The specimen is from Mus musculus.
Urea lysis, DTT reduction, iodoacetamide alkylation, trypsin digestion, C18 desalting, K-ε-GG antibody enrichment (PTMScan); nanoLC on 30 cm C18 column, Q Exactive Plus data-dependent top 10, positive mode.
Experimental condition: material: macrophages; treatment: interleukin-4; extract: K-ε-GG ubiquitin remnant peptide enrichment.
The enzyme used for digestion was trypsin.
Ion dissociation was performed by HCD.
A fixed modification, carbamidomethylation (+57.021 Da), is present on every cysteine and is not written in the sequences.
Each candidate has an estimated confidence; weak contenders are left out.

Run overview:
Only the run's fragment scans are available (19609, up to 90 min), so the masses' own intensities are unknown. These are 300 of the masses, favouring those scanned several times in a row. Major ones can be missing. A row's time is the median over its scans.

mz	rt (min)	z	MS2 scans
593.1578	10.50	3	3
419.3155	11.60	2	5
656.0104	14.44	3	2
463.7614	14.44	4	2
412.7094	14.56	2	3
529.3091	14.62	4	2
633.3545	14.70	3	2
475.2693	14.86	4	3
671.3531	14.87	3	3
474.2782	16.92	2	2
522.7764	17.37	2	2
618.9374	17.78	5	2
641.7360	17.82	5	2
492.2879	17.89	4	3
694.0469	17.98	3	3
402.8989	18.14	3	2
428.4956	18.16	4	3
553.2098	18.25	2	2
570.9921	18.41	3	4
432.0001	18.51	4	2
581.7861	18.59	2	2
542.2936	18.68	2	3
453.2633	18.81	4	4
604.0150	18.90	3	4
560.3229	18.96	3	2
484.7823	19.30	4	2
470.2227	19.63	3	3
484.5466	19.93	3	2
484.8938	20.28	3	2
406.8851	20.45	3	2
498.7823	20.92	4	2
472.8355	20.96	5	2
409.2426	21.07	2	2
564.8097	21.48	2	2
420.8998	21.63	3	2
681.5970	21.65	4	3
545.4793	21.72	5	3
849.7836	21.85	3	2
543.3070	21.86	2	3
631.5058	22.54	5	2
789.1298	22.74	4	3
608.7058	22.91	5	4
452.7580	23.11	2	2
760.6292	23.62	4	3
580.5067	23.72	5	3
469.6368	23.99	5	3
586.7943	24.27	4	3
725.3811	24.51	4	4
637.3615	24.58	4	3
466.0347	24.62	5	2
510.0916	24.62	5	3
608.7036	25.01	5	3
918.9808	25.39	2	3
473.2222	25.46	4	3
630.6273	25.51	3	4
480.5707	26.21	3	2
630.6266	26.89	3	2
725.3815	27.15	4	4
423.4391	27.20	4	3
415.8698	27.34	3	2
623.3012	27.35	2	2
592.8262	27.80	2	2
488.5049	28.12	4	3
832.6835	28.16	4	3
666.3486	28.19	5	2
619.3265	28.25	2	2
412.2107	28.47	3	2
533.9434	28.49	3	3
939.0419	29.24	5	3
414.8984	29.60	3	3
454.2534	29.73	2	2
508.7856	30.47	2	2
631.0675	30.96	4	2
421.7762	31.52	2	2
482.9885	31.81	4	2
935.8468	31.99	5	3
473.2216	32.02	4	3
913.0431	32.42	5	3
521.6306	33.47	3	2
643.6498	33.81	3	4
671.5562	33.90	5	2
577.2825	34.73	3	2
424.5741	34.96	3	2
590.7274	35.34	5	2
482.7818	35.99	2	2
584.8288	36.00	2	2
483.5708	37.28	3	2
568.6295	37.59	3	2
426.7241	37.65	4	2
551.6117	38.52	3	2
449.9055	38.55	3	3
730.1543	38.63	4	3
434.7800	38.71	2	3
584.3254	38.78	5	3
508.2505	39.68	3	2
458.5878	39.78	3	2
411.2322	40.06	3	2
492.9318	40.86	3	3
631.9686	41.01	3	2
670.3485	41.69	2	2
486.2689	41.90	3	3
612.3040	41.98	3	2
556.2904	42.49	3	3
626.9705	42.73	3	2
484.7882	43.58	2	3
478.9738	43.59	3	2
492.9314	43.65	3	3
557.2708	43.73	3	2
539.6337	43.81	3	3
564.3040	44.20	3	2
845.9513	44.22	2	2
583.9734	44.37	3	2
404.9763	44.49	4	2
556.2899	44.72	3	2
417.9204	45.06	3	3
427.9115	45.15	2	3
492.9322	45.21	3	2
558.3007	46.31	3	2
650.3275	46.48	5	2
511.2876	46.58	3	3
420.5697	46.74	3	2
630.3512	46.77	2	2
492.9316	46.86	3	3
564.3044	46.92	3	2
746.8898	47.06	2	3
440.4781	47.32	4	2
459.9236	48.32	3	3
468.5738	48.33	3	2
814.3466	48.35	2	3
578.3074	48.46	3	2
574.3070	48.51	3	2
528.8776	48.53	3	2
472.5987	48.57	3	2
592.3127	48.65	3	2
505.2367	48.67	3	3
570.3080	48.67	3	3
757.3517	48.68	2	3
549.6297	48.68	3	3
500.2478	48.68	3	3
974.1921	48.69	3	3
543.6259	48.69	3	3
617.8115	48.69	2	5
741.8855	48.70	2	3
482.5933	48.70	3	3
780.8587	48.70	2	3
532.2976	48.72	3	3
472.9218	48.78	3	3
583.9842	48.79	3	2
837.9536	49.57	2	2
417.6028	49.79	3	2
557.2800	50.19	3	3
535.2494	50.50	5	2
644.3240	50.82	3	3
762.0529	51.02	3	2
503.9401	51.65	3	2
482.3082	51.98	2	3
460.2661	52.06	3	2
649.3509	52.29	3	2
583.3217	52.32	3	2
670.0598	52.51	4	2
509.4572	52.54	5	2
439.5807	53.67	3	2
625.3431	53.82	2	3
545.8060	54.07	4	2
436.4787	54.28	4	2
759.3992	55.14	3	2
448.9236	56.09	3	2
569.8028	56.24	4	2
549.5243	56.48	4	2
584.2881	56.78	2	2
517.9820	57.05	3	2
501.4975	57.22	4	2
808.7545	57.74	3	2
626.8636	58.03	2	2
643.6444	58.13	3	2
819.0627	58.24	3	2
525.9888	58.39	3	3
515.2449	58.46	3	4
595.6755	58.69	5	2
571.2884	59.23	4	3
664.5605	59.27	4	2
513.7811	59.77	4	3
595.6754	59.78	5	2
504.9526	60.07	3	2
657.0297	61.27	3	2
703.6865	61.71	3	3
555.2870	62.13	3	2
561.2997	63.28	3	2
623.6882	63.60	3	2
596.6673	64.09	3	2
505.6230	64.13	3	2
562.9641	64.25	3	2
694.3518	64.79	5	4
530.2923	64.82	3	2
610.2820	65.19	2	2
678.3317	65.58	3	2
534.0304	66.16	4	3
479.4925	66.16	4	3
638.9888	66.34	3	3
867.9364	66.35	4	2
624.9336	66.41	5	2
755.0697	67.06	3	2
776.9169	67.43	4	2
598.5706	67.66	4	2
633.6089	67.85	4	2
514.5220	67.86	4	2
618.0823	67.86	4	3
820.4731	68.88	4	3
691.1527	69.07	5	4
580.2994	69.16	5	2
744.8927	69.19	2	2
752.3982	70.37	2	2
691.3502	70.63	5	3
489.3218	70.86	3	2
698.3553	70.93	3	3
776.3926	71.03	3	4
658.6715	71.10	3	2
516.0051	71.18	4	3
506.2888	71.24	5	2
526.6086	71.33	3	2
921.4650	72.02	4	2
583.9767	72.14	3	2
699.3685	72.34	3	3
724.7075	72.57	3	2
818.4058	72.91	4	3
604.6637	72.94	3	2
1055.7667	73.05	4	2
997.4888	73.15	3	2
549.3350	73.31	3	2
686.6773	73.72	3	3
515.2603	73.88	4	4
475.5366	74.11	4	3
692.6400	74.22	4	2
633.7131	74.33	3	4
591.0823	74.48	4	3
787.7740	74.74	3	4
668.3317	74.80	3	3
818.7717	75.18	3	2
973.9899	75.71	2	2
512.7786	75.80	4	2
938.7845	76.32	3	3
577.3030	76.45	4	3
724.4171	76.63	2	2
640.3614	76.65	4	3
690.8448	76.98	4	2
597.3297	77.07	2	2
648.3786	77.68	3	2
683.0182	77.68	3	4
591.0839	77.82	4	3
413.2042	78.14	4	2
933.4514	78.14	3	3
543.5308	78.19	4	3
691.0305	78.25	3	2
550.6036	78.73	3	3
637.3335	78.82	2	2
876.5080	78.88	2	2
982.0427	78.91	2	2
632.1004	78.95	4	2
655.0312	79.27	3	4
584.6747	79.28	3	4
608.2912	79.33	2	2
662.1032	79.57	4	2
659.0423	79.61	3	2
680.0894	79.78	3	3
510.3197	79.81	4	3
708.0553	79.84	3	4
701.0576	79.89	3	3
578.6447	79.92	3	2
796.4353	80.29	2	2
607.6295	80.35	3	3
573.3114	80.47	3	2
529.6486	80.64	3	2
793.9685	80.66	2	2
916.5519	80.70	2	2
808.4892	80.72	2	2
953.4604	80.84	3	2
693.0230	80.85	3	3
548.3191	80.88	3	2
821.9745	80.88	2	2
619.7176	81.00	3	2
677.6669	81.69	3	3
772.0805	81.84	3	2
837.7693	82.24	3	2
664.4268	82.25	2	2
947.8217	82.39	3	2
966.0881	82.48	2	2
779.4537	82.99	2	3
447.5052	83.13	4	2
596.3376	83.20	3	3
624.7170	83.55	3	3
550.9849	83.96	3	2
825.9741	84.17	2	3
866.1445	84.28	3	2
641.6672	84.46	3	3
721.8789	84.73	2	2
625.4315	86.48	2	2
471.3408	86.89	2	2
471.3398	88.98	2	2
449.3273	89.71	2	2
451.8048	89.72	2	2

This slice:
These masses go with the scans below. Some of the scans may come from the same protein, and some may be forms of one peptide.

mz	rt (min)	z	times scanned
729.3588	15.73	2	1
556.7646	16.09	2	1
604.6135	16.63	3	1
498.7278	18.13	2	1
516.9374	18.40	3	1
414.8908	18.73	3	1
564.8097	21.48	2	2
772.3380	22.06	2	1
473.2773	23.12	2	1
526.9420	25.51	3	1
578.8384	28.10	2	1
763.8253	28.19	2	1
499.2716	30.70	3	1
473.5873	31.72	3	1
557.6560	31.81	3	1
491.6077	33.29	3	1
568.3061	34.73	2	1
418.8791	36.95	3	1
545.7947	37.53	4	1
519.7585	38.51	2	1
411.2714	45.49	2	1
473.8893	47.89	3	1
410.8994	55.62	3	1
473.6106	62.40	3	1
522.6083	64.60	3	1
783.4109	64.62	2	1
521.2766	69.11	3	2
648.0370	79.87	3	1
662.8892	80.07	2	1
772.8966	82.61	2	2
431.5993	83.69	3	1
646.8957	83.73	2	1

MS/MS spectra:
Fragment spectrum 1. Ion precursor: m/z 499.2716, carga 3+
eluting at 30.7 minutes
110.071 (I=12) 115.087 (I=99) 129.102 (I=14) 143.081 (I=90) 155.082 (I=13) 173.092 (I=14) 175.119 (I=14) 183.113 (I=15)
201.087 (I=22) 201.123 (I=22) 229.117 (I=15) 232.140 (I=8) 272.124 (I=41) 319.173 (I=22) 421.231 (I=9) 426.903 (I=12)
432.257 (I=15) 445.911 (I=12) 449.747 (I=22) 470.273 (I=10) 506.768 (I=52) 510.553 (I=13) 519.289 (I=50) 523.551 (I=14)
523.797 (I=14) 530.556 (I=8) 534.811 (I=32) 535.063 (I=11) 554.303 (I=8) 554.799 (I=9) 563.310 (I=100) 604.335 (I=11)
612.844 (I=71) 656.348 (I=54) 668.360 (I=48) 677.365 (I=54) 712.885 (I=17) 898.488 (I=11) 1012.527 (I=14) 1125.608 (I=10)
Assigned peaks: 563.31 is y9++, 115.09 is a2, 143.08 is b2, 612.84 is y10++, 656.35 is y6, 677.37 is y11++, 506.77 is y8++, 519.29 is y5, 668.36 is y11-H2O++, 272.12 is b3, 449.75 is y7++, 201.12 is int SL, 319.17 is y3, 201.09 is int AE, 712.89 is y12++, 229.12 is int EV, 183.11 is int SL-H2O, 432.26 is y4, 1012.53 is y8, 173.09 is int AE-CO, 175.12 is y1, 110.07 is immonium H, 898.49 is y7, 604.34 is y10-NH3++, 470.27 is int LNK(gg), 1125.61 is y9, 554.80 is y9-NH3++, 232.14 is y2, 554.30 is y9-H2O++
Potential peptides:
1. AAEVLNK(gg)HSLSGR	high
Protein: Heterogeneous nuclear ribonucleoprotein M (Hnrnpm, Q9D0E1)

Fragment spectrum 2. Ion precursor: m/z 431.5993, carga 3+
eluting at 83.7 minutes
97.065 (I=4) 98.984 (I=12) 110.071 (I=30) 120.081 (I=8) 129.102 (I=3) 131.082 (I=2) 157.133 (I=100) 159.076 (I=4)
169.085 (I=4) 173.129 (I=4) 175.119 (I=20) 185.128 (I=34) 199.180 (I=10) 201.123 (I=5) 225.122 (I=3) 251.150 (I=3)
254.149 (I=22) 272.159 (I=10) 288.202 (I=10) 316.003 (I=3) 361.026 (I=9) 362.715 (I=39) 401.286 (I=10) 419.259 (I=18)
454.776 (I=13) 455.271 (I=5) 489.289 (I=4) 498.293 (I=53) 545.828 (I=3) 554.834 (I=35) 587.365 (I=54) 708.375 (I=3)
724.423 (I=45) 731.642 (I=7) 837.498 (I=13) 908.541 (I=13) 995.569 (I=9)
Assigned peaks: 157.13 is a2, 587.37 is y4, 498.29 is y8++, 724.42 is y5, 362.72 is y5++, 554.83 is y9++, 185.13 is b2, 110.07 is immonium H, 254.15 is int LSA-H2O, 175.12 is y1, 419.26 is y6++, 454.78 is y7++, 908.54 is y7, 401.29 is y3, 272.16 is int LSA, 288.20 is y2, 995.57 is y8, 201.12 is int LS, 159.08 is int SA, 173.13 is int LS-CO, 489.29 is y8-H2O++, 251.15 is int LH, 545.83 is y9-H2O++, 131.08 is int SA-CO
Potential peptides:
1. ALLSALHWLLR	high
Protein: Mediator of RNA polymerase II transcription subunit 24 (Med24, Q99K74)

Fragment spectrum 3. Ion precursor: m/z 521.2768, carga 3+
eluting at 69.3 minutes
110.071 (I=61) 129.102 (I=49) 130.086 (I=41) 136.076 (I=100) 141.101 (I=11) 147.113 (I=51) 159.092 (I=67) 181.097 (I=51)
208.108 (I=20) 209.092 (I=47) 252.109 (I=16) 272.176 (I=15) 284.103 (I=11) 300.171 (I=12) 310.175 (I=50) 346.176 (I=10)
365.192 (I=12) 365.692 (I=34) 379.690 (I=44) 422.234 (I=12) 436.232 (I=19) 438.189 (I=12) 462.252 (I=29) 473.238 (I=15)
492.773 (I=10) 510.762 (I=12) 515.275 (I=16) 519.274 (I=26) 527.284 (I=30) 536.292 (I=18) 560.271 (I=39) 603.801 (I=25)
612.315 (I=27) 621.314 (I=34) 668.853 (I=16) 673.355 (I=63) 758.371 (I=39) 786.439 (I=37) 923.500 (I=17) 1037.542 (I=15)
Assigned peaks: 136.08 is immonium Y, 159.09 is immonium W, 673.36 is y5, 110.07 is immonium H, 147.11 is y1, 310.18 is y2, 129.10 is y1-H2O, 209.09 is b2-NH3, 379.69 is b6-H2O++, 130.09 is y1-NH3, 560.27 is y4, 758.37 is b6-H2O, 786.44 is y6, 621.31 is b5-H2O, 462.25 is y7++, 612.32 is y9++, 519.27 is y8++, 603.80 is y9-NH3++, 208.11 is b2-H2O, 436.23 is b7-H2O++, 536.29 is b9-H2O++, 923.50 is y7, 668.85 is y10++, 515.28 is precursor-H2O+++, 252.11 is int NH, 272.18 is int LW-CO, 473.24 is y3, 1037.54 is y8, 510.76 is y8-NH3++, 300.17 is int LW, 365.19 is int NHL, 438.19 is int WNH, 492.77 is b8-H2O++
Potential peptides:
1. QPLWNHLLSYYK	high
Protein: Regulator of nonsense transcripts 1 (Upf1, Q9EPU0)

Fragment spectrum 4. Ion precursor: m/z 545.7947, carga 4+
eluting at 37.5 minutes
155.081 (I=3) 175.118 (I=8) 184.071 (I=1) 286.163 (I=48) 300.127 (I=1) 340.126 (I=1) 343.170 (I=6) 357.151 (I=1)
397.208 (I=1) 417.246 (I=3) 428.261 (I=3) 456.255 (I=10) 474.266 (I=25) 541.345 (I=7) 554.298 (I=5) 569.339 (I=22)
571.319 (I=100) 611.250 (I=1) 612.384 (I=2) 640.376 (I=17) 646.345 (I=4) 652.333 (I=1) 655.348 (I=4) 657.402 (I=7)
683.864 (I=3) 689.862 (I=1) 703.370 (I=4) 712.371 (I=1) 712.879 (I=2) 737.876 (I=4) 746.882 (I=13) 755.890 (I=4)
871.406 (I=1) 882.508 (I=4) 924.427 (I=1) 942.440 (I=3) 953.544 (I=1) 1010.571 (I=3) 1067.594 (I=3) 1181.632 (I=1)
Assigned peaks: 571.32 is y5, 286.16 is y5++, 474.27 is y4, 569.34 is b5, 640.38 is b6, 746.88 is b16-H2O++, 456.26 is b4, 175.12 is y1, 541.35 is a5, 343.17 is b3, 655.35 is b13++, 755.89 is b16++, 882.51 is b7, 703.37 is b15-H2O++, 646.35 is b13-H2O++, 1010.57 is b8, 155.08 is int PG, 1067.59 is b9, 417.25 is y3, 428.26 is a4, 683.86 is b14++, 612.38 is a6, 712.88 is b15++ iso1, 397.21 is int PGIE, 712.37 is b15++, 300.13 is int QGGG, 1181.63 is b11
Potential peptides:
1. RGEIIAK(gg)QGGGGAGGSVPGIER	high
Protein: Heterogeneous nuclear ribonucleoprotein M (Hnrnpm, Q9D0E1)

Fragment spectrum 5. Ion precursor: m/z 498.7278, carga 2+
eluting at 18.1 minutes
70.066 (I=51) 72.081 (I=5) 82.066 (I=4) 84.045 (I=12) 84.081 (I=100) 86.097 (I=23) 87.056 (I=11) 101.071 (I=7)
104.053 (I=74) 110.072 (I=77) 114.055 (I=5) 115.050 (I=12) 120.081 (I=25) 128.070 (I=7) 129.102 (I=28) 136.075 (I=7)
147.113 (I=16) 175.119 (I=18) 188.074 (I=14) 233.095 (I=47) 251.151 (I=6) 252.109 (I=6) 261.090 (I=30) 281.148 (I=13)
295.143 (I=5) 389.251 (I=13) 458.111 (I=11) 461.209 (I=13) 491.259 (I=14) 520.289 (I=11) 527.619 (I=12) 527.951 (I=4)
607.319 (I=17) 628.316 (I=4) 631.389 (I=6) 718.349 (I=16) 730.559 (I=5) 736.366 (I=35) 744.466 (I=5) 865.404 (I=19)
Assigned peaks: 84.08 is immonium K-NH3, 104.05 is immonium M, 233.10 is a2, 736.37 is y5, 261.09 is b2, 129.10 is y1-H2O, 865.40 is y6, 607.32 is y4, 718.35 is y5-H2O, 147.11 is y1, 389.25 is y2, 84.05 is immonium E-H2O, 520.29 is y3
Potential peptides:
1. MEESMK(gg)K	high
Protein: Heterogeneous nuclear ribonucleoprotein M (Hnrnpm, Q9D0E1)

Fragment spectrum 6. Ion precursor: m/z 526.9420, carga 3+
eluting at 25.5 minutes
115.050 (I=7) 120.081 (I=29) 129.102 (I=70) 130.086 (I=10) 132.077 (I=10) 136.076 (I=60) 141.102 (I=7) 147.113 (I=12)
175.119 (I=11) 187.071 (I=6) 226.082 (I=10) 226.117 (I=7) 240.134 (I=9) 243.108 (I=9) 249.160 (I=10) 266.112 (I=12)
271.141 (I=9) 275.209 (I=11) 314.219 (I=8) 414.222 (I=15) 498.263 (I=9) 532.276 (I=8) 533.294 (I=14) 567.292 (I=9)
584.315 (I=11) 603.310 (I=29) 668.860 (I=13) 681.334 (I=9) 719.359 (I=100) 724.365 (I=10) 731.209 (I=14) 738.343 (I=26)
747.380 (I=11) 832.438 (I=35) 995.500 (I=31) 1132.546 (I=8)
Assigned peaks: 719.36 is y6, 129.10 is y1-H2O, 136.08 is immonium Y, 832.44 is y7, 995.50 is y8, 533.29 is y4, 668.86 is y10++, 147.11 is y1, 584.32 is b4, 275.21 is y2, 747.38 is b5, 226.08 is b2-NH3, 130.09 is y1-NH3, 567.29 is b4-NH3, 243.11 is b2, 498.26 is y8++, 187.07 is int GE
Potential peptides:
1. NQK(gg)VYIGEEEKK	high
Protein: Phosphatidylinositol 5-phosphate 4-kinase type-2 gamma (Pip4k2c, Q91XU3)

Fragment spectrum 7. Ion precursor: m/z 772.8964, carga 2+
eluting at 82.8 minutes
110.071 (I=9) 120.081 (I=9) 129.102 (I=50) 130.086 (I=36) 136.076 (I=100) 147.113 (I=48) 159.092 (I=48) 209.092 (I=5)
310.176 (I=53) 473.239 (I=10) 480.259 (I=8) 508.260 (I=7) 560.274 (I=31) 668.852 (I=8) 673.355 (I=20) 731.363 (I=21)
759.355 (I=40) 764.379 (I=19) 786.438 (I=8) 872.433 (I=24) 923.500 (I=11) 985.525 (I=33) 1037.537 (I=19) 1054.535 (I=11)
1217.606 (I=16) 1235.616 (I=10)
Relative to scan 3, the neutral mass is about 17.03 Da lighter. Recurring here: that scan's y2, y3, y4, y5, y6, y7, y8 and y10++.
Assigned peaks: 136.08 is immonium Y, 310.18 is y2, 129.10 is y1-H2O, 147.11 is y1, 159.09 is immonium W, 759.36 is b6, 130.09 is y1-NH3, 985.53 is b8, 560.27 is y4, 872.43 is b7, 731.36 is a6, 673.36 is y5, 764.38 is precursor-NH3++, 1037.54 is y8, 1217.61 is b10-H2O, 1054.54 is b9-H2O, 923.50 is y7, 1235.62 is b10, 473.24 is y3, 110.07 is immonium H, 480.26 is a4, 786.44 is y6, 668.85 is y10++, 508.26 is b4, 209.09 is b2
Potential peptides:
1. (pyro)-QPLWNHLLSYYK	high
Protein: Regulator of nonsense transcripts 1 (Upf1, Q9EPU0)

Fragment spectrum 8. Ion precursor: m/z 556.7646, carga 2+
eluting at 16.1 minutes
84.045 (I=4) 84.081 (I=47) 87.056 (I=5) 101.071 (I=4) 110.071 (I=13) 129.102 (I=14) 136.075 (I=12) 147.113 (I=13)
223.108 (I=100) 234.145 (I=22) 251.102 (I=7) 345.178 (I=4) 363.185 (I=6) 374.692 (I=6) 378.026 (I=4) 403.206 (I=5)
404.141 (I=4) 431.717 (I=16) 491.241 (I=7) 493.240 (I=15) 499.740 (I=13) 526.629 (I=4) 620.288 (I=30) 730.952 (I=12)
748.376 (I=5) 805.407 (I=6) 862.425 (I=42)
Assigned peaks: 223.11 is a2, 84.08 is immonium K-NH3, 862.43 is y6, 620.29 is y5, 234.15 is y2, 431.72 is y6++, 493.24 is b3, 129.10 is y1-H2O, 147.11 is y1, 136.08 is immonium Y, 251.10 is b2, 491.24 is y4, 363.19 is y3, 345.18 is y3-H2O, 101.07 is immonium Q, 84.05 is immonium E-H2O
Potential peptides:
1. SYK(gg)EQESK	high
Protein: DNA-directed RNA polymerase II subunit RPB2 (Polr2b, Q8CFI7)

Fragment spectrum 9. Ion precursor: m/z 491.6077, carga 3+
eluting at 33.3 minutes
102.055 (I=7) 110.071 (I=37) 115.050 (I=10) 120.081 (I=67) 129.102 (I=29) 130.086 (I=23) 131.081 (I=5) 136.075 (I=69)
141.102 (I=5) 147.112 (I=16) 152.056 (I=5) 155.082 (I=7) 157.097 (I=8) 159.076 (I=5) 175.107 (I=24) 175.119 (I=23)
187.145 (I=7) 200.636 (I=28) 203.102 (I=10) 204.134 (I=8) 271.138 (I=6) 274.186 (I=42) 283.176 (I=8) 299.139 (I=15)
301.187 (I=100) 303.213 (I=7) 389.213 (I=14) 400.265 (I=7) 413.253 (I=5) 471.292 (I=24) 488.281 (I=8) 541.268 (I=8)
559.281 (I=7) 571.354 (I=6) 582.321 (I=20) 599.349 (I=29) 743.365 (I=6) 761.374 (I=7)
Assigned peaks: 301.19 is y3, 129.10 is y1-H2O, 599.35 is y6, 175.11 is a2, 471.29 is y5, 130.09 is y1-NH3, 582.32 is y6-NH3, 147.11 is y1, 203.10 is b2, 541.27 is b5-H2O, 283.18 is y3-H2O, 204.13 is y2, 761.37 is b7, 559.28 is b5, 155.08 is int PG, 743.37 is b7-H2O, 271.14 is b5-H2O++, 159.08 is int TG, 131.08 is int TG-CO
Potential peptides:
1. TTGK(gg)GTTIQGLPGK	high
Protein: BRCA2-interacting transcriptional repressor EMSY (Emsy, Q8BMB0)

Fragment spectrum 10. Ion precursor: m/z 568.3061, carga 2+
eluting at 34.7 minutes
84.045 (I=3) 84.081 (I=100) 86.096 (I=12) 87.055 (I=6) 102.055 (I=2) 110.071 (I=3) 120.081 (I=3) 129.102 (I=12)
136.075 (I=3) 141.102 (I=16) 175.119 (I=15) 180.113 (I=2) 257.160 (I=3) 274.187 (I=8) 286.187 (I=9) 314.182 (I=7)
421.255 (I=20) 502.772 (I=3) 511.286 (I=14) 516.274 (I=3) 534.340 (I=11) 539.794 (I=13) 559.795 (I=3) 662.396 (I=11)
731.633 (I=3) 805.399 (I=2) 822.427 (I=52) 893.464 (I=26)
Assigned peaks: 822.43 is y6, 893.46 is y7, 421.26 is y3, 175.12 is y1, 86.10 is immonium L/I, 534.34 is y4, 662.40 is y5, 286.19 is a2, 274.19 is y2, 314.18 is b2, 120.08 is immonium F, 257.16 is y2-NH3, 84.05 is immonium Q-NH3, 559.80 is precursor-NH3++, 805.40 is y6-NH3
Potential peptides:
1. K(gg)ACQIFVR	high
Protein: Heterogeneous nuclear ribonucleoprotein M (Hnrnpm, Q9D0E1)

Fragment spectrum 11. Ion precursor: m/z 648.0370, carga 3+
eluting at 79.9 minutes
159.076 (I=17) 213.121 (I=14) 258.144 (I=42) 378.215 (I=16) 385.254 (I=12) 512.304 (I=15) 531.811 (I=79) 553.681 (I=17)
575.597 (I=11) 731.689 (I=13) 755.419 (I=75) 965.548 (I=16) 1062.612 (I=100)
Assigned peaks: 1062.61 is y9, 531.81 is y9++, 755.42 is y6, 258.14 is b3, 159.08 is b2, 378.22 is y6++, 965.55 is y8, 385.25 is y3
Potential peptides:
1. SAVFLSFKPPIPCLPLR	fairly high
Protein: Lethal(3)malignant brain tumor-like protein 3 (L3mbtl3, Q8BLB7)

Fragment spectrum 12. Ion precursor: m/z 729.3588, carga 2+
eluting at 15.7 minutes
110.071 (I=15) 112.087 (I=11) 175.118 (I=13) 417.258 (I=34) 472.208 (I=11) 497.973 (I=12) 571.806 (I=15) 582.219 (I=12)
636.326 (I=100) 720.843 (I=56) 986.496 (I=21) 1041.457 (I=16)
Assigned peaks: 636.33 is y9++, 720.84 is precursor-NH3++, 417.26 is y2, 986.50 is y7, 1041.46 is b9, 571.81 is y8++, 175.12 is y1, 472.21 is b4, 112.09 is immonium R-NH3
Potential peptides:
1. GEERPTQNEK(gg)R	high
Protein: Heterogeneous nuclear ribonucleoprotein M (Hnrnpm, Q9D0E1)

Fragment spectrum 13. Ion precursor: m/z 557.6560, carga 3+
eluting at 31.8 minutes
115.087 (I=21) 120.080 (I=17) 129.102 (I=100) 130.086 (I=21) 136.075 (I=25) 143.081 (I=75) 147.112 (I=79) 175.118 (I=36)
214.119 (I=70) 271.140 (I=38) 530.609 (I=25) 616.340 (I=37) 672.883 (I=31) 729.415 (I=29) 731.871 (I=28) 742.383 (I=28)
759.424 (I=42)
Assigned peaks: 143.08 is b2, 214.12 is b3, 616.34 is y10++, 175.12 is y1, 672.88 is y11++, 115.09 is a2
Potential peptides:
1. AAALLTK(gg)QAGTEVKR	low
2. AAALLTKQAGTEVK(gg)R	very low
Protein: UBX domain-containing protein 4 (Ubxn4, Q8VCH8)

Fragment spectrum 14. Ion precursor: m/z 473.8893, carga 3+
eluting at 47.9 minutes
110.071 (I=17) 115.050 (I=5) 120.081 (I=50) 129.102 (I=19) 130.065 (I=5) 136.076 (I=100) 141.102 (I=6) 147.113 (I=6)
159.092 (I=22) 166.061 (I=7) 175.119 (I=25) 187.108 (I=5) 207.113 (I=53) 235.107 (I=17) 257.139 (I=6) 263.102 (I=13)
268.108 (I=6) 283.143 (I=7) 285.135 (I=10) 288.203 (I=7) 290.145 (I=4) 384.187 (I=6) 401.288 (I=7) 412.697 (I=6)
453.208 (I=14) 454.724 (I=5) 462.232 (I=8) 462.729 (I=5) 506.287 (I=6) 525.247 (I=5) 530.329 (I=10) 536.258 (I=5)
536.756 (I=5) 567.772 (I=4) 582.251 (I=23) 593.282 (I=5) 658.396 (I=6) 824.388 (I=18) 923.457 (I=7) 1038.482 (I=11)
Assigned peaks: 136.08 is immonium Y, 207.11 is a2, 120.08 is immonium F, 175.12 is y1, 582.25 is y4, 824.39 is y5, 235.11 is b2, 453.21 is y3, 263.10 is int FD, 1038.48 is y7, 462.23 is y6++, 923.46 is y6, 412.70 is y5++, 593.28 is y8++, 290.15 is y2
Potential peptides:
1. AYFDVK(gg)EYDR	high
Protein: Cell division cycle protein 23 homolog (Cdc23, Q8BGZ4)

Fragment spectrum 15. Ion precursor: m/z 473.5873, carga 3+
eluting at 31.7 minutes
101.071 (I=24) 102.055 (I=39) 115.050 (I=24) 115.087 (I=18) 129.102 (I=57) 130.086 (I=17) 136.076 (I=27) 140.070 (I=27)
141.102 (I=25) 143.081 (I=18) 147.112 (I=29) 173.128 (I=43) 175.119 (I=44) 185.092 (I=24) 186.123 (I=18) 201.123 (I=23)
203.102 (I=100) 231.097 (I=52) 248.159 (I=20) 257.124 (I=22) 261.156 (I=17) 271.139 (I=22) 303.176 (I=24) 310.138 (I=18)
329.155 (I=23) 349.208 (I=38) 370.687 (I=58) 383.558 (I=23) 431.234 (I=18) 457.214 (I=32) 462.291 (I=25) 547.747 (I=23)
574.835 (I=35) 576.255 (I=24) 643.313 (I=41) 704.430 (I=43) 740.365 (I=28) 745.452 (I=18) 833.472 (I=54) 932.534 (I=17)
Assigned peaks: 203.10 is a2, 129.10 is y1-H2O, 833.47 is y6, 231.10 is b2, 704.43 is y5, 102.06 is immonium E, 349.21 is y3, 147.11 is y1, 462.29 is y4, 257.12 is int AAN, 248.16 is y2, 932.53 is y7, 130.09 is y1-NH3
Potential peptides:
1. TEAANVEK(gg)ITTK	high
Protein: Regulator of nonsense transcripts 1 (Upf1, Q9EPU0)

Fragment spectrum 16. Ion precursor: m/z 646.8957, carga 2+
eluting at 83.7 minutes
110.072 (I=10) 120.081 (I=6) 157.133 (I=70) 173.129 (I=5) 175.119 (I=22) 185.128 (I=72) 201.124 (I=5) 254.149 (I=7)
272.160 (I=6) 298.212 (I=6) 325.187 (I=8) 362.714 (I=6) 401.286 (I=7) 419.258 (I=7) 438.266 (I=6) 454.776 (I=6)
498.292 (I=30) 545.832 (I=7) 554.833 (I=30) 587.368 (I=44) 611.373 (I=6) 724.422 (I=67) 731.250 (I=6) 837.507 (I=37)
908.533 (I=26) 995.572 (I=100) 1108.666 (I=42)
The same neutral mass as scan 2, in a different charge state and at about the same time. The peaks in common include that scan's y5, y5++, y6++, y7, y7++, y8, y8++ and y9++.
Assigned peaks: 995.57 is y8, 185.13 is b2, 157.13 is a2, 724.42 is y5, 587.37 is y4, 1108.67 is y9, 837.51 is y6, 498.29 is y8++, 554.83 is y9++, 908.53 is y7, 175.12 is y1, 110.07 is immonium H, 401.29 is y3, 254.15 is int LSA-H2O, 419.26 is y6++, 545.83 is y9-H2O++, 362.71 is y5++, 611.37 is y10++, 454.78 is y7++, 438.27 is b5-H2O, 272.16 is int LSA, 298.21 is b3, 201.12 is int LS, 173.13 is int LS-CO
Potential peptides:
1. ALLSALHWLLR	high
Protein: Mediator of RNA polymerase II transcription subunit 24 (Med24, Q99K74)

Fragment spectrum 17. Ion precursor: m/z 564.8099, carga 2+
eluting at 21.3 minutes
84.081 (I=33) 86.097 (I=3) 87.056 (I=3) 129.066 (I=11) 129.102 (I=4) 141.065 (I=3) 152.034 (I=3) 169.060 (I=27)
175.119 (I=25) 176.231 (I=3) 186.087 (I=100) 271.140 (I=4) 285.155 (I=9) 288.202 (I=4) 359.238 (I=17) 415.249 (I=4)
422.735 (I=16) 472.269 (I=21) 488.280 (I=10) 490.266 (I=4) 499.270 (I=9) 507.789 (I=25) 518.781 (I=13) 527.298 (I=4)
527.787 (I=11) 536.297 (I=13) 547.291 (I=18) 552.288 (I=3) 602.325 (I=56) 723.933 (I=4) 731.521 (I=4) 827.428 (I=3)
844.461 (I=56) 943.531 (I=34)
Assigned peaks: 186.09 is b2, 844.46 is y6, 602.33 is y5, 943.53 is y7, 169.06 is b2-NH3, 175.12 is y1, 472.27 is y7++, 359.24 is y3, 422.74 is y6++, 536.30 is y8++, 527.79 is y8-NH3++, 488.28 is y4, 285.16 is b3, 288.20 is y2, 527.30 is b4, 827.43 is y6-NH3, 86.10 is immonium L/I, 87.06 is immonium N
Potential peptides:
1. GQVK(gg)NEALR	high
Protein: Cell division cycle protein 23 homolog (Cdc23, Q8BGZ4)

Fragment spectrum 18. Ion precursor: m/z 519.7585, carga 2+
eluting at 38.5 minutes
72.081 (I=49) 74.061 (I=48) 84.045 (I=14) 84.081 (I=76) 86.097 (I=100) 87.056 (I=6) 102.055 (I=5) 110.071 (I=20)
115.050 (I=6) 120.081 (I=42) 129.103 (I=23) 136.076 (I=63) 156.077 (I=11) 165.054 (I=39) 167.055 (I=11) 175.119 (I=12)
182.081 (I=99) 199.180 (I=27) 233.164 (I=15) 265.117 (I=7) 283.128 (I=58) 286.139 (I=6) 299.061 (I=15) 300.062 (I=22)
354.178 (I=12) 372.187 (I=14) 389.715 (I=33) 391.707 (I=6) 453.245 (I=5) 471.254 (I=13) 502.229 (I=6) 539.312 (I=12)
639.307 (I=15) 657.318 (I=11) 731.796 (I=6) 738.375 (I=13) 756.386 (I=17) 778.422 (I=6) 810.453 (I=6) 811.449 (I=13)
Assigned peaks: 182.08 is y1, 136.08 is immonium Y, 283.13 is y2, 72.08 is immonium V, 74.06 is immonium T, 756.39 is b6, 639.31 is b5-H2O, 372.19 is b2, 84.05 is immonium E-H2O, 471.25 is b3, 738.38 is b6-H2O, 354.18 is b2-H2O, 657.32 is b5, 265.12 is y2-H2O, 286.14 is int VGE, 102.06 is a1, 453.25 is b3-H2O
Potential peptides:
1. EK(gg)VGEVTY	high
Protein: Heterogeneous nuclear ribonucleoprotein M (Hnrnpm, Q9D0E1) (or a close relative)

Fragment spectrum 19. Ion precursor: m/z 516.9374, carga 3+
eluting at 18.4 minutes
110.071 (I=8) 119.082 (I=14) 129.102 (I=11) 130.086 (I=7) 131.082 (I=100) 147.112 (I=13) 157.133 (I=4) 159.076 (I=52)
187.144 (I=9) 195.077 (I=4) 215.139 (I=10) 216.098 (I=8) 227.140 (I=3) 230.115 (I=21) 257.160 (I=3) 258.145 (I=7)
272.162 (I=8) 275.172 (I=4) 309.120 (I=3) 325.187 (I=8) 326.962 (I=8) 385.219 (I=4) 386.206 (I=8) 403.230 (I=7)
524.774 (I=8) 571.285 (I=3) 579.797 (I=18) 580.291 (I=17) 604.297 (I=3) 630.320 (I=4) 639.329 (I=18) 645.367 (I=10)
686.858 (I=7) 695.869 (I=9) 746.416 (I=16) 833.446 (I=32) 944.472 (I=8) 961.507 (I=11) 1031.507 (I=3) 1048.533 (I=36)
Assigned peaks: 131.08 is a2, 159.08 is b2, 1048.53 is y8, 833.45 is y6, 230.12 is int TQ, 639.33 is y10++, 579.80 is y9-H2O++, 580.29 is y9-NH3++, 746.42 is y5, 147.11 is y1, 961.51 is y7, 129.10 is y1-H2O, 215.14 is int LT, 645.37 is y4, 695.87 is y11++, 187.14 is int LT-CO, 216.10 is int QS, 386.21 is y3-NH3, 524.77 is y8++, 944.47 is y7-NH3, 272.16 is b3, 258.15 is y2-NH3, 130.09 is y1-NH3, 403.23 is y3, 686.86 is y11-H2O++, 630.32 is y10-H2O++, 275.17 is y2, 385.22 is y3-H2O, 1031.51 is y8-NH3, 257.16 is y2-H2O
Potential peptides:
1. SALTQSQSTK(gg)QQK	high
Protein: BRCA2-interacting transcriptional repressor EMSY (Emsy, Q8BMB0)

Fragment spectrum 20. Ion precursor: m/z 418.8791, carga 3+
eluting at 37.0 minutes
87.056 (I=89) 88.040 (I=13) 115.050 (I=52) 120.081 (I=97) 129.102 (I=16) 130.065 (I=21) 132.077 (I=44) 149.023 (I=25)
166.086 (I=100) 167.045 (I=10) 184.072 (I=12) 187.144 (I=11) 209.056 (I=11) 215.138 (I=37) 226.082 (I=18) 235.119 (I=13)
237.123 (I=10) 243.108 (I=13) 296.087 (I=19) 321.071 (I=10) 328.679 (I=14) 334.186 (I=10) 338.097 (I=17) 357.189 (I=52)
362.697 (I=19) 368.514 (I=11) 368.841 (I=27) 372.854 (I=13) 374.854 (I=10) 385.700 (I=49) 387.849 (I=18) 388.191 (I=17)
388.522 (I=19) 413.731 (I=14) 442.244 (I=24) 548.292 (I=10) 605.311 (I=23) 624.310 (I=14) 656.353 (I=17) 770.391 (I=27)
Assigned peaks: 166.09 is y1, 120.08 is immonium F, 87.06 is a1, 385.70 is y6++, 770.39 is y6, 442.24 is y7++, 605.31 is int PHK(gg)GA, 226.08 is b2-NH3, 235.12 is int PH, 243.11 is b2, 237.12 is y2
Potential peptides:
1. NQEIPHK(gg)GAF	high
Protein: Serine/threonine-protein phosphatase 6 catalytic subunit (Ppp6c, Q9CQR6)

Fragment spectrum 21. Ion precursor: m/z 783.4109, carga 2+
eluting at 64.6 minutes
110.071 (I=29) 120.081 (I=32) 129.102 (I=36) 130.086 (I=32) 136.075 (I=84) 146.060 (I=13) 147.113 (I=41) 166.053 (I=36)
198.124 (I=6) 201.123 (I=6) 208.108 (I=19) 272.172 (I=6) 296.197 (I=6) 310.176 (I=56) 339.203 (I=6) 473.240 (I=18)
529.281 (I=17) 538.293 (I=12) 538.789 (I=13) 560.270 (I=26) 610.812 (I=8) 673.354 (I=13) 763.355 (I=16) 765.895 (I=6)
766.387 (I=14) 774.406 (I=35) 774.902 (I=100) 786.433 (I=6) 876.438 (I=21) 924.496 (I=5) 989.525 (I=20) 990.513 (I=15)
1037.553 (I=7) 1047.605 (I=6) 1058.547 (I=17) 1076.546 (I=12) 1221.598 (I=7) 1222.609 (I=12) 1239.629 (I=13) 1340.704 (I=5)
Compared with scan 3, this peptide measures about 4.00 Da heavier. Recurring here: that scan's y1, y2, y3, y4, y5, y6 and y8.
Assigned peaks: 774.90 is precursor-NH3++, 136.08 is immonium Y, 310.18 is y2, 147.11 is y1, 129.10 is y1-H2O, 774.41 is precursor-H2O++, 130.09 is y1-NH3, 110.07 is immonium H, 560.27 is y4, 876.44 is b7-NH3, 989.53 is b8-NH3, 208.11 is b2-H2O, 473.24 is y3, 529.28 is b4, 763.36 is b6-NH3, 673.35 is y5, 1239.63 is b10-NH3, 538.79 is b9-H2O++ iso1, 1076.55 is b9-NH3, 538.29 is b9-H2O++, 1037.55 is y8, 786.43 is y6, 201.12 is int LS, 339.20 is b3, 198.12 is a2, 1340.70 is y10
Potential peptides:
1. QPLW(kyn)NHLLSYYK	fairly high
Protein: Regulator of nonsense transcripts 1 (Upf1, Q9EPU0)

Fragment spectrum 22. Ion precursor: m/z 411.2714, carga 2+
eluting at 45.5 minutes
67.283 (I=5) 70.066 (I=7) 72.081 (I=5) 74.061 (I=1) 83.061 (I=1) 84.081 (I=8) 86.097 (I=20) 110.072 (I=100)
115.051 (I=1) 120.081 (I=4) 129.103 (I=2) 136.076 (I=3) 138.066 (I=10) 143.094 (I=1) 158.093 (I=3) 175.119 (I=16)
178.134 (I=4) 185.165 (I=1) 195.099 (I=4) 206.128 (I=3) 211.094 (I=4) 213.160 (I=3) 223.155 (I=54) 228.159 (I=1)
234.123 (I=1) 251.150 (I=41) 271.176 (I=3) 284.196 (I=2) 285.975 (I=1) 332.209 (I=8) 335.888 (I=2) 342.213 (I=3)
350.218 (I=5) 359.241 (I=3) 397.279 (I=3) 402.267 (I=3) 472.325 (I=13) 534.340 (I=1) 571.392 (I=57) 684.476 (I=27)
Assigned peaks: 110.07 is immonium H, 571.39 is y5, 223.16 is a2, 251.15 is b2, 684.48 is y6, 86.10 is immonium L/I, 175.12 is y1, 472.33 is y4, 332.21 is b3-H2O, 350.22 is b3, 72.08 is immonium V, 271.18 is y2-NH3, 342.21 is y3-NH3, 359.24 is y3, 213.16 is int LV, 402.27 is precursor-H2O++, 158.09 is y1-NH3, 397.28 is int LVLA, 284.20 is int VLA, 185.17 is int LV-CO, 534.34 is b5
Potential peptides:
1. HLVLALR	high
Protein: Ubiquitin-like protein NEDD8 (Nedd8, P29595)

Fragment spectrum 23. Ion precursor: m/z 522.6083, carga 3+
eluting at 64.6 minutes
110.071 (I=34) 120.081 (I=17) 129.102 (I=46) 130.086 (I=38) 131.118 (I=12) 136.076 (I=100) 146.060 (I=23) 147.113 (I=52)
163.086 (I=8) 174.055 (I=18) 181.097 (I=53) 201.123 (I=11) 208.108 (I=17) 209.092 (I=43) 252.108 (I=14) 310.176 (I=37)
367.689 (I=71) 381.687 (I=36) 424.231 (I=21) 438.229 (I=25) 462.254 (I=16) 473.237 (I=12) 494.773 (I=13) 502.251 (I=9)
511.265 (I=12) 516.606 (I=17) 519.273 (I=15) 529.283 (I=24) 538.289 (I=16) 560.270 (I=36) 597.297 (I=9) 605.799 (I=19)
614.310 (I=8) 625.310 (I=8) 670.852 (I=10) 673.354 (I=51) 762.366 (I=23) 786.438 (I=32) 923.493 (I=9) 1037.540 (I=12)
Same neutral mass as scan 21, in a different charge state and at about the same time. Recurring here: scan 21's y1, y2, y3, y4, y5, y6 and y8.
Assigned peaks: 136.08 is immonium Y, 147.11 is y1, 673.35 is y5, 129.10 is y1-H2O, 209.09 is b2-NH3, 130.09 is y1-NH3, 310.18 is y2, 381.69 is b6-H2O++, 560.27 is y4, 110.07 is immonium H, 786.44 is y6, 438.23 is b7-H2O++, 762.37 is b6-H2O, 605.80 is y9-NH3++, 208.11 is b2-H2O, 516.61 is precursor-H2O+++, 538.29 is b9-H2O++, 462.25 is y7++, 519.27 is y8++, 252.11 is int NH, 494.77 is b8-H2O++, 511.27 is b4-H2O, 1037.54 is y8, 473.24 is y3, 201.12 is int LS, 670.85 is y10++, 923.49 is y7, 625.31 is b5-H2O, 614.31 is y9++
Potential peptides:
1. QPLW(kyn)NHLLSYYK	fairly high
Protein: Regulator of nonsense transcripts 1 (Upf1, Q9EPU0)

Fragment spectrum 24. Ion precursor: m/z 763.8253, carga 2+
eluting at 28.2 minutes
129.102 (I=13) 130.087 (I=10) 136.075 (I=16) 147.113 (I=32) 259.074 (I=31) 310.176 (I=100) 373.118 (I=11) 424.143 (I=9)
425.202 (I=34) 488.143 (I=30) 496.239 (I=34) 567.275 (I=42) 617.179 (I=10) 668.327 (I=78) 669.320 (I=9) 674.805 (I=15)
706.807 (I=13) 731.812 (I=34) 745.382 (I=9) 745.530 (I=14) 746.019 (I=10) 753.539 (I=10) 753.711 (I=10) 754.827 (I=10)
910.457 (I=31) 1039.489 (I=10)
Assigned peaks: 310.18 is y2, 668.33 is y6, 567.28 is y5, 425.20 is y3, 496.24 is y4, 147.11 is y1, 259.07 is b2, 910.46 is y7, 488.14 is b4, 136.08 is immonium Y, 129.10 is y1-H2O, 373.12 is b3, 617.18 is b5, 1039.49 is y8, 754.83 is precursor-H2O++, 130.09 is y1-NH3, 424.14 is b4-CH4SO
Potential peptides:
1. (pyro)-QM(ox)NDEK(gg)TAADYK	high
Protein: Ubiquitin-like protein NEDD8 (Nedd8, P29595)

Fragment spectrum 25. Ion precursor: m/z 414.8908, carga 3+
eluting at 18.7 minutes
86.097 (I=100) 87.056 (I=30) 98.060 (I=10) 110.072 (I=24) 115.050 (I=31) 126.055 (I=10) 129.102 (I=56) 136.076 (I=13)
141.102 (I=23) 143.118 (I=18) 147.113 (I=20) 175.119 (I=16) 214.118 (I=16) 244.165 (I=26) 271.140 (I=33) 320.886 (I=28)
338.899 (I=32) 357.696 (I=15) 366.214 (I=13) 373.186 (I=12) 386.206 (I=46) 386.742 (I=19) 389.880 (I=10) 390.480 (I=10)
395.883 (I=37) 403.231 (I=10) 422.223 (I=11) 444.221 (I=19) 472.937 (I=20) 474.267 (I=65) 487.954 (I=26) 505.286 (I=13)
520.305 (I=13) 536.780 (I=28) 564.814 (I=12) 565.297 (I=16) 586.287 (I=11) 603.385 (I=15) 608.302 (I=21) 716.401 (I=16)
Assigned peaks: 86.10 is immonium L/I, 129.10 is y1-H2O, 87.06 is immonium N, 244.17 is y2, 110.07 is immonium H, 608.30 is y5, 147.11 is y1, 444.22 is y8++, 565.30 is y9++, 136.08 is immonium Y, 373.19 is y6++
Potential peptides:
1. LK(gg)AAHSYNPK	high
Protein: YTH domain-containing family protein 1 (Ythdf1, P59326)

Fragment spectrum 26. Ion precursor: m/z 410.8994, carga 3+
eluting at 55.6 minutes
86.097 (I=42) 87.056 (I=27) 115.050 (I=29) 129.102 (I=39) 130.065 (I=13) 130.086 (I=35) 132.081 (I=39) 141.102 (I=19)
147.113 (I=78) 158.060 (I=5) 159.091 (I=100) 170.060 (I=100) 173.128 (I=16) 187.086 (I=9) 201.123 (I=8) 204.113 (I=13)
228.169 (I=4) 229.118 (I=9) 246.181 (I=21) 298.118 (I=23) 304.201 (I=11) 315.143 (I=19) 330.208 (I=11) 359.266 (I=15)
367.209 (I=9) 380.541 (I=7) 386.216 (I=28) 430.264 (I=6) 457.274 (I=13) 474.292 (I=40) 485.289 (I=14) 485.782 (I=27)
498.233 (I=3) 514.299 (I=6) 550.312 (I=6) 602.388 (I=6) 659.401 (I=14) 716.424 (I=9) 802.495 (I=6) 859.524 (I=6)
Assigned peaks: 159.09 is immonium W, 147.11 is y1, 86.10 is immonium L/I, 474.29 is y4, 129.10 is y1-H2O, 130.09 is y1-NH3, 298.12 is b2-NH3, 246.18 is y2, 315.14 is b2, 173.13 is int SL-CO, 359.27 is y3, 229.12 is int DL, 716.42 is y5, 201.12 is int SL, 514.30 is y8-NH3++, 228.17 is y2-H2O, 498.23 is b4-NH3
Potential peptides:
1. WQSLK(gg)DLVK	high
Protein: Heterogeneous nuclear ribonucleoprotein M (Hnrnpm, Q9D0E1)

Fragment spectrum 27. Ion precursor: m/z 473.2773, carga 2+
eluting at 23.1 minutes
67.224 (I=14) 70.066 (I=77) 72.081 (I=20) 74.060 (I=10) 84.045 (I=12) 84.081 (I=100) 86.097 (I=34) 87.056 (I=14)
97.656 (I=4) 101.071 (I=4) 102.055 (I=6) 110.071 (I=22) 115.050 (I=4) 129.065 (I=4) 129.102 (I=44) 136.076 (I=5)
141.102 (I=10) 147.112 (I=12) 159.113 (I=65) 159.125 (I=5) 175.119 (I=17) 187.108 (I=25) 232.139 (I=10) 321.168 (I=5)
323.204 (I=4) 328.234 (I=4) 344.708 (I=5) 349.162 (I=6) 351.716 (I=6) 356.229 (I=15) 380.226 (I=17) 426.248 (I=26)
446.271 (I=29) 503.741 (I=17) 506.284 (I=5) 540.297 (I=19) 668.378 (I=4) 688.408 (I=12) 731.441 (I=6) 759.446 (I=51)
Assigned peaks: 159.11 is a2, 759.45 is y6, 86.10 is immonium L/I, 446.27 is y4, 187.11 is b2, 72.08 is immonium V, 380.23 is y6++, 175.12 is y1, 688.41 is y5, 74.06 is immonium T, 232.14 is y2, 344.71 is y5++
Potential peptides:
1. SVAK(gg)TLGR	fairly high
Protein: Lon protease homolog 2, peroxisomal (Lonp2, Q9DBN5)

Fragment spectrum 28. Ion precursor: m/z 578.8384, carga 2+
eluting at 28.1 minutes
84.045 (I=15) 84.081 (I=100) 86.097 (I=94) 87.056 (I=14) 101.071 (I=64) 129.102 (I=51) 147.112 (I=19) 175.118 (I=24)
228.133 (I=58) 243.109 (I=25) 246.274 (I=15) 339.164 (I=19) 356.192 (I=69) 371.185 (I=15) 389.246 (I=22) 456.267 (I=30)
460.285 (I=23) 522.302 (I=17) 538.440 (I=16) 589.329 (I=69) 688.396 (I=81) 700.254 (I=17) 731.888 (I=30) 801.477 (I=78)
Assigned peaks: 84.08 is immonium K-NH3, 86.10 is immonium L/I, 688.40 is y5, 801.48 is y6, 589.33 is y4, 356.19 is b3, 101.07 is immonium Q, 228.13 is b2, 129.10 is y1-H2O, 456.27 is y7-H2O++, 243.11 is int NQ, 460.29 is y3, 389.25 is y2, 339.16 is b3-NH3, 147.11 is y1, 84.05 is immonium E-H2O, 87.06 is immonium N
Potential peptides:
1. LNQLVEAK(gg)K	high
Protein: Cell division cycle protein 23 homolog (Cdc23, Q8BGZ4)

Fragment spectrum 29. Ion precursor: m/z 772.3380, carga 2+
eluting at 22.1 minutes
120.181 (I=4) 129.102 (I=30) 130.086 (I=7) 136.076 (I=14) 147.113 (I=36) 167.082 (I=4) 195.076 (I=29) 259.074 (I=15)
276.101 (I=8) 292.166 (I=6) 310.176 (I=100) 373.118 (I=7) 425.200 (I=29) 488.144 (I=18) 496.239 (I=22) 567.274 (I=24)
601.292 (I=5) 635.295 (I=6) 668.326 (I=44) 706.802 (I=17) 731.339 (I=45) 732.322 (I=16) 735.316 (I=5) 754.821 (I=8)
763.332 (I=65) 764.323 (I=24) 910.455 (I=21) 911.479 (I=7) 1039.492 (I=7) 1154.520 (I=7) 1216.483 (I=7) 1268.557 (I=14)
Against scan 24, this peptide measures about 17.03 Da heavier. Shared peaks include scan 24's y1, y2, y3, y4, y5, y6, y7 and y8. Moved by the same mass: scan 24's b2 to 276.10.
Assigned peaks: 310.18 is y2, 763.33 is precursor-H2O++, 668.33 is y6, 147.11 is y1, 129.10 is y1-H2O, 425.20 is y3, 567.27 is y5, 496.24 is y4, 910.46 is y7, 488.14 is b4-NH3, 259.07 is b2-NH3, 1268.56 is y10, 136.08 is immonium Y, 276.10 is b2, 373.12 is b3-NH3, 130.09 is y1-NH3, 1154.52 is y9, 1216.48 is b10-H2O, 1039.49 is y8, 292.17 is y2-H2O
Potential peptides:
1. QM(ox)NDEK(gg)TAADYK	high
Protein: Ubiquitin-like protein NEDD8 (Nedd8, P29595)

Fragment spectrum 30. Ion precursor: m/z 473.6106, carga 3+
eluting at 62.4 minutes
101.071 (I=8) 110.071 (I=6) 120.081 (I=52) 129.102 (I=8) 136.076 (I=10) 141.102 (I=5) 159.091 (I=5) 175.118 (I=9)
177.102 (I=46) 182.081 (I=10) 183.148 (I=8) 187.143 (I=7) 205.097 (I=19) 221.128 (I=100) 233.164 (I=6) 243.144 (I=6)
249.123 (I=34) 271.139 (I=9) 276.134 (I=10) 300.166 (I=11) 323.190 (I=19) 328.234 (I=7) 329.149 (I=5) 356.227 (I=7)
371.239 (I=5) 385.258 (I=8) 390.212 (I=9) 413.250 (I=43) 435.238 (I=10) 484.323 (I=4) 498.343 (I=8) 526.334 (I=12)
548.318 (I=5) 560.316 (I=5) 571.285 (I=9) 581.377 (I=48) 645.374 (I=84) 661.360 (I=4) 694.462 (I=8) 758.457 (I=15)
Assigned peaks: 221.13 is a2, 645.37 is y5, 120.08 is immonium F, 581.38 is y5-CH4SO, 413.25 is int IGK(gg), 249.12 is b2, 323.19 is y5++, 758.46 is y6, 526.33 is int IGK(gg)I, 300.17 is int GK(gg), 435.24 is y3, 175.12 is y1, 694.46 is y6-CH4SO, 328.23 is int K(gg)I-CO, 356.23 is int K(gg)I, 548.32 is y4, 560.32 is int FIGK(gg), 371.24 is y3-CH4SO, 484.32 is y4-CH4SO, 661.36 is b5
Potential peptides:
1. TFIGK(gg)IPIM(ox)LR	high
Protein: DNA-directed RNA polymerase II subunit RPB2 (Polr2b, Q8CFI7)

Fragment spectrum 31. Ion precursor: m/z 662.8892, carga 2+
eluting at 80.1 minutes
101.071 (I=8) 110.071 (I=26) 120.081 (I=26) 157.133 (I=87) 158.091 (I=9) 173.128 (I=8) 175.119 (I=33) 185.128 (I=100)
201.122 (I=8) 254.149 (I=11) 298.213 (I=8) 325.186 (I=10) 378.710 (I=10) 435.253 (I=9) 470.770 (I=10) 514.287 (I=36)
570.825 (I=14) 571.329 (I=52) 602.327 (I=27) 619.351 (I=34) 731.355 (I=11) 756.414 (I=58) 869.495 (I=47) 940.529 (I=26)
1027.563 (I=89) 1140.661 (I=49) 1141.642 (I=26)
Relative to scan 16, the neutral mass is about 31.99 Da heavier. The peaks in common include that scan's b2, b3 and y1. Shifted by that mass, divided by the ion's charge: that scan's y4 to 619.35, y5 to 756.41, y5++ to 378.71, y6 to 869.50, y6++ to 435.25.
Assigned peaks: 185.13 is b2, 1027.56 is y8, 157.13 is a2, 756.41 is y5, 869.50 is y6, 514.29 is y8++, 619.35 is y4, 175.12 is y1, 602.33 is y4-NH3, 940.53 is y7, 110.07 is immonium H, 570.83 is y9++, 378.71 is y5++, 470.77 is y7++, 158.09 is y1-NH3, 435.25 is y6++, 201.12 is int LS, 173.13 is int LS-CO, 298.21 is b3
Potential peptides:
1. ALLSALHW(diox)LLR	fairly high
Protein: Mediator of RNA polymerase II transcription subunit 24 (Med24, Q99K74)

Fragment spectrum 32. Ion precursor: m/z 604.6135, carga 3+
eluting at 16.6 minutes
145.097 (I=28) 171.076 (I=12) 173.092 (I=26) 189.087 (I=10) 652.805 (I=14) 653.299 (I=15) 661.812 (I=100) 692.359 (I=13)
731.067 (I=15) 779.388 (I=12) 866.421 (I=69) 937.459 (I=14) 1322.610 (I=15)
Assigned peaks: 661.81 is y12++, 866.42 is y7, 145.10 is a2, 173.09 is b2, 653.30 is y12-NH3++, 1322.61 is y12, 937.46 is y8, 652.81 is y12-H2O++, 692.36 is y5, 779.39 is y6, 171.08 is int TS-H2O, 189.09 is int TS
Potential peptides:
1. ATSTEPSNSASSSK(gg)SEK	fairly high
Protein: UBX domain-containing protein 4 (Ubxn4, Q8VCH8)

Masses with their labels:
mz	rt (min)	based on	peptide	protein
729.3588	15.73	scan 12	GEERPTQNEK(gg)R	Hnrnpm
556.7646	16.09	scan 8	SYK(gg)EQESK	Polr2b
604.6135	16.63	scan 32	ATSTEPSNSASSSK(gg)SEK	Ubxn4
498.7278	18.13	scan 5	MEESMK(gg)K	Hnrnpm
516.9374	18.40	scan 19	SALTQSQSTK(gg)QQK	Emsy
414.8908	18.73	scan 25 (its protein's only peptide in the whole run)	LK(gg)AAHSYNPK	Ythdf1 (rests on one peptide)
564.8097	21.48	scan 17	GQVK(gg)NEALR	Cdc23
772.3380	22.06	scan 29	QM(ox)NDEK(gg)TAADYK	Nedd8
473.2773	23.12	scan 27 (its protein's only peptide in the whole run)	SVAK(gg)TLGR	Lonp2 (rests on one peptide)
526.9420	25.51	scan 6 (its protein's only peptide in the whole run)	NQK(gg)VYIGEEEKK	Pip4k2c (rests on one peptide)
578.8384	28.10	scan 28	LNQLVEAK(gg)K	Cdc23
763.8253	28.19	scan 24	(pyro)-QM(ox)NDEK(gg)TAADYK	Nedd8
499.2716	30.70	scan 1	AAEVLNK(gg)HSLSGR	Hnrnpm
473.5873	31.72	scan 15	TEAANVEK(gg)ITTK	Upf1
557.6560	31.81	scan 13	AAALLTK(gg)QAGTEVKR (site uncertain)	Ubxn4
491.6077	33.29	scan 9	TTGK(gg)GTTIQGLPGK	Emsy
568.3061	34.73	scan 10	K(gg)ACQIFVR	Hnrnpm
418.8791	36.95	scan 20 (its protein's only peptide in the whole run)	NQEIPHK(gg)GAF	Ppp6c (rests on one peptide)
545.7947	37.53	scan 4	RGEIIAK(gg)QGGGGAGGSVPGIER	Hnrnpm
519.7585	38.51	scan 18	EK(gg)VGEVTY	Hnrnpm (or a close relative)
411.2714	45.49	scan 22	HLVLALR	Nedd8
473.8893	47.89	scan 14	AYFDVK(gg)EYDR	Cdc23
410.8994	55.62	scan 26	WQSLK(gg)DLVK	Hnrnpm
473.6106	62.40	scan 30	TFIGK(gg)IPIM(ox)LR	Polr2b
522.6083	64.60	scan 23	QPLW(kyn)NHLLSYYK	Upf1
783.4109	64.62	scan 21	QPLW(kyn)NHLLSYYK	Upf1
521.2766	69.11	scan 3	QPLWNHLLSYYK	Upf1
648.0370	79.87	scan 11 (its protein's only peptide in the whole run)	SAVFLSFKPPIPCLPLR	L3mbtl3 (rests on one peptide)
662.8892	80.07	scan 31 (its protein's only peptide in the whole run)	ALLSALHW(diox)LLR	Med24 (rests on one peptide)
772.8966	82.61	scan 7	(pyro)-QPLWNHLLSYYK	Upf1
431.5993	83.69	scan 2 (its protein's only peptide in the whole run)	ALLSALHWLLR	Med24 (rests on one peptide)
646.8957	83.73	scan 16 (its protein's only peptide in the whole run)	ALLSALHWLLR	Med24 (rests on one peptide)

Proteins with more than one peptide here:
- Scans 1, 4, 5, 10, 12, 18 and 26: 7 peptides of Heterogeneous nuclear ribonucleoprotein M (Hnrnpm, Q9D0E1). These scans cover residues 38-48, 83-99, 120-139, 381-402 and 650-657 of its 729 residues. 1 of the peptides could also come from a close relative.
- Scans 3, 7, 15, 21 and 23: 2 peptides of Regulator of nonsense transcripts 1 (Upf1, Q9EPU0). These scans cover residues 774-785 and 888-899 of its 1124 residues.
- Scans 8 and 30: 2 peptides of DNA-directed RNA polymerase II subunit RPB2 (Polr2b, Q8CFI7). These scans cover residues 147-157 and 813-820 of its 1174 residues.
- Scans 9 and 19: 2 peptides of BRCA2-interacting transcriptional repressor EMSY (Emsy, Q8BMB0). These scans cover residues 548-561 and 891-903 of its 1264 residues.
- Scans 13 and 32: 2 peptides of UBX domain-containing protein 4 (Ubxn4, Q8VCH8). These scans cover residues 293-307 and 444-460 of its 506 residues.
- Scans 14, 17 and 28: 3 peptides of Cell division cycle protein 23 homolog (Cdc23, Q8BGZ4). These scans cover residues 92-101, 144-152 and 446-454 of its 597 residues.
- Scans 22, 24 and 29: 2 peptides of Ubiquitin-like protein NEDD8 (Nedd8, P29595). These scans cover residues 49-60 and 68-74 of its 81 residues.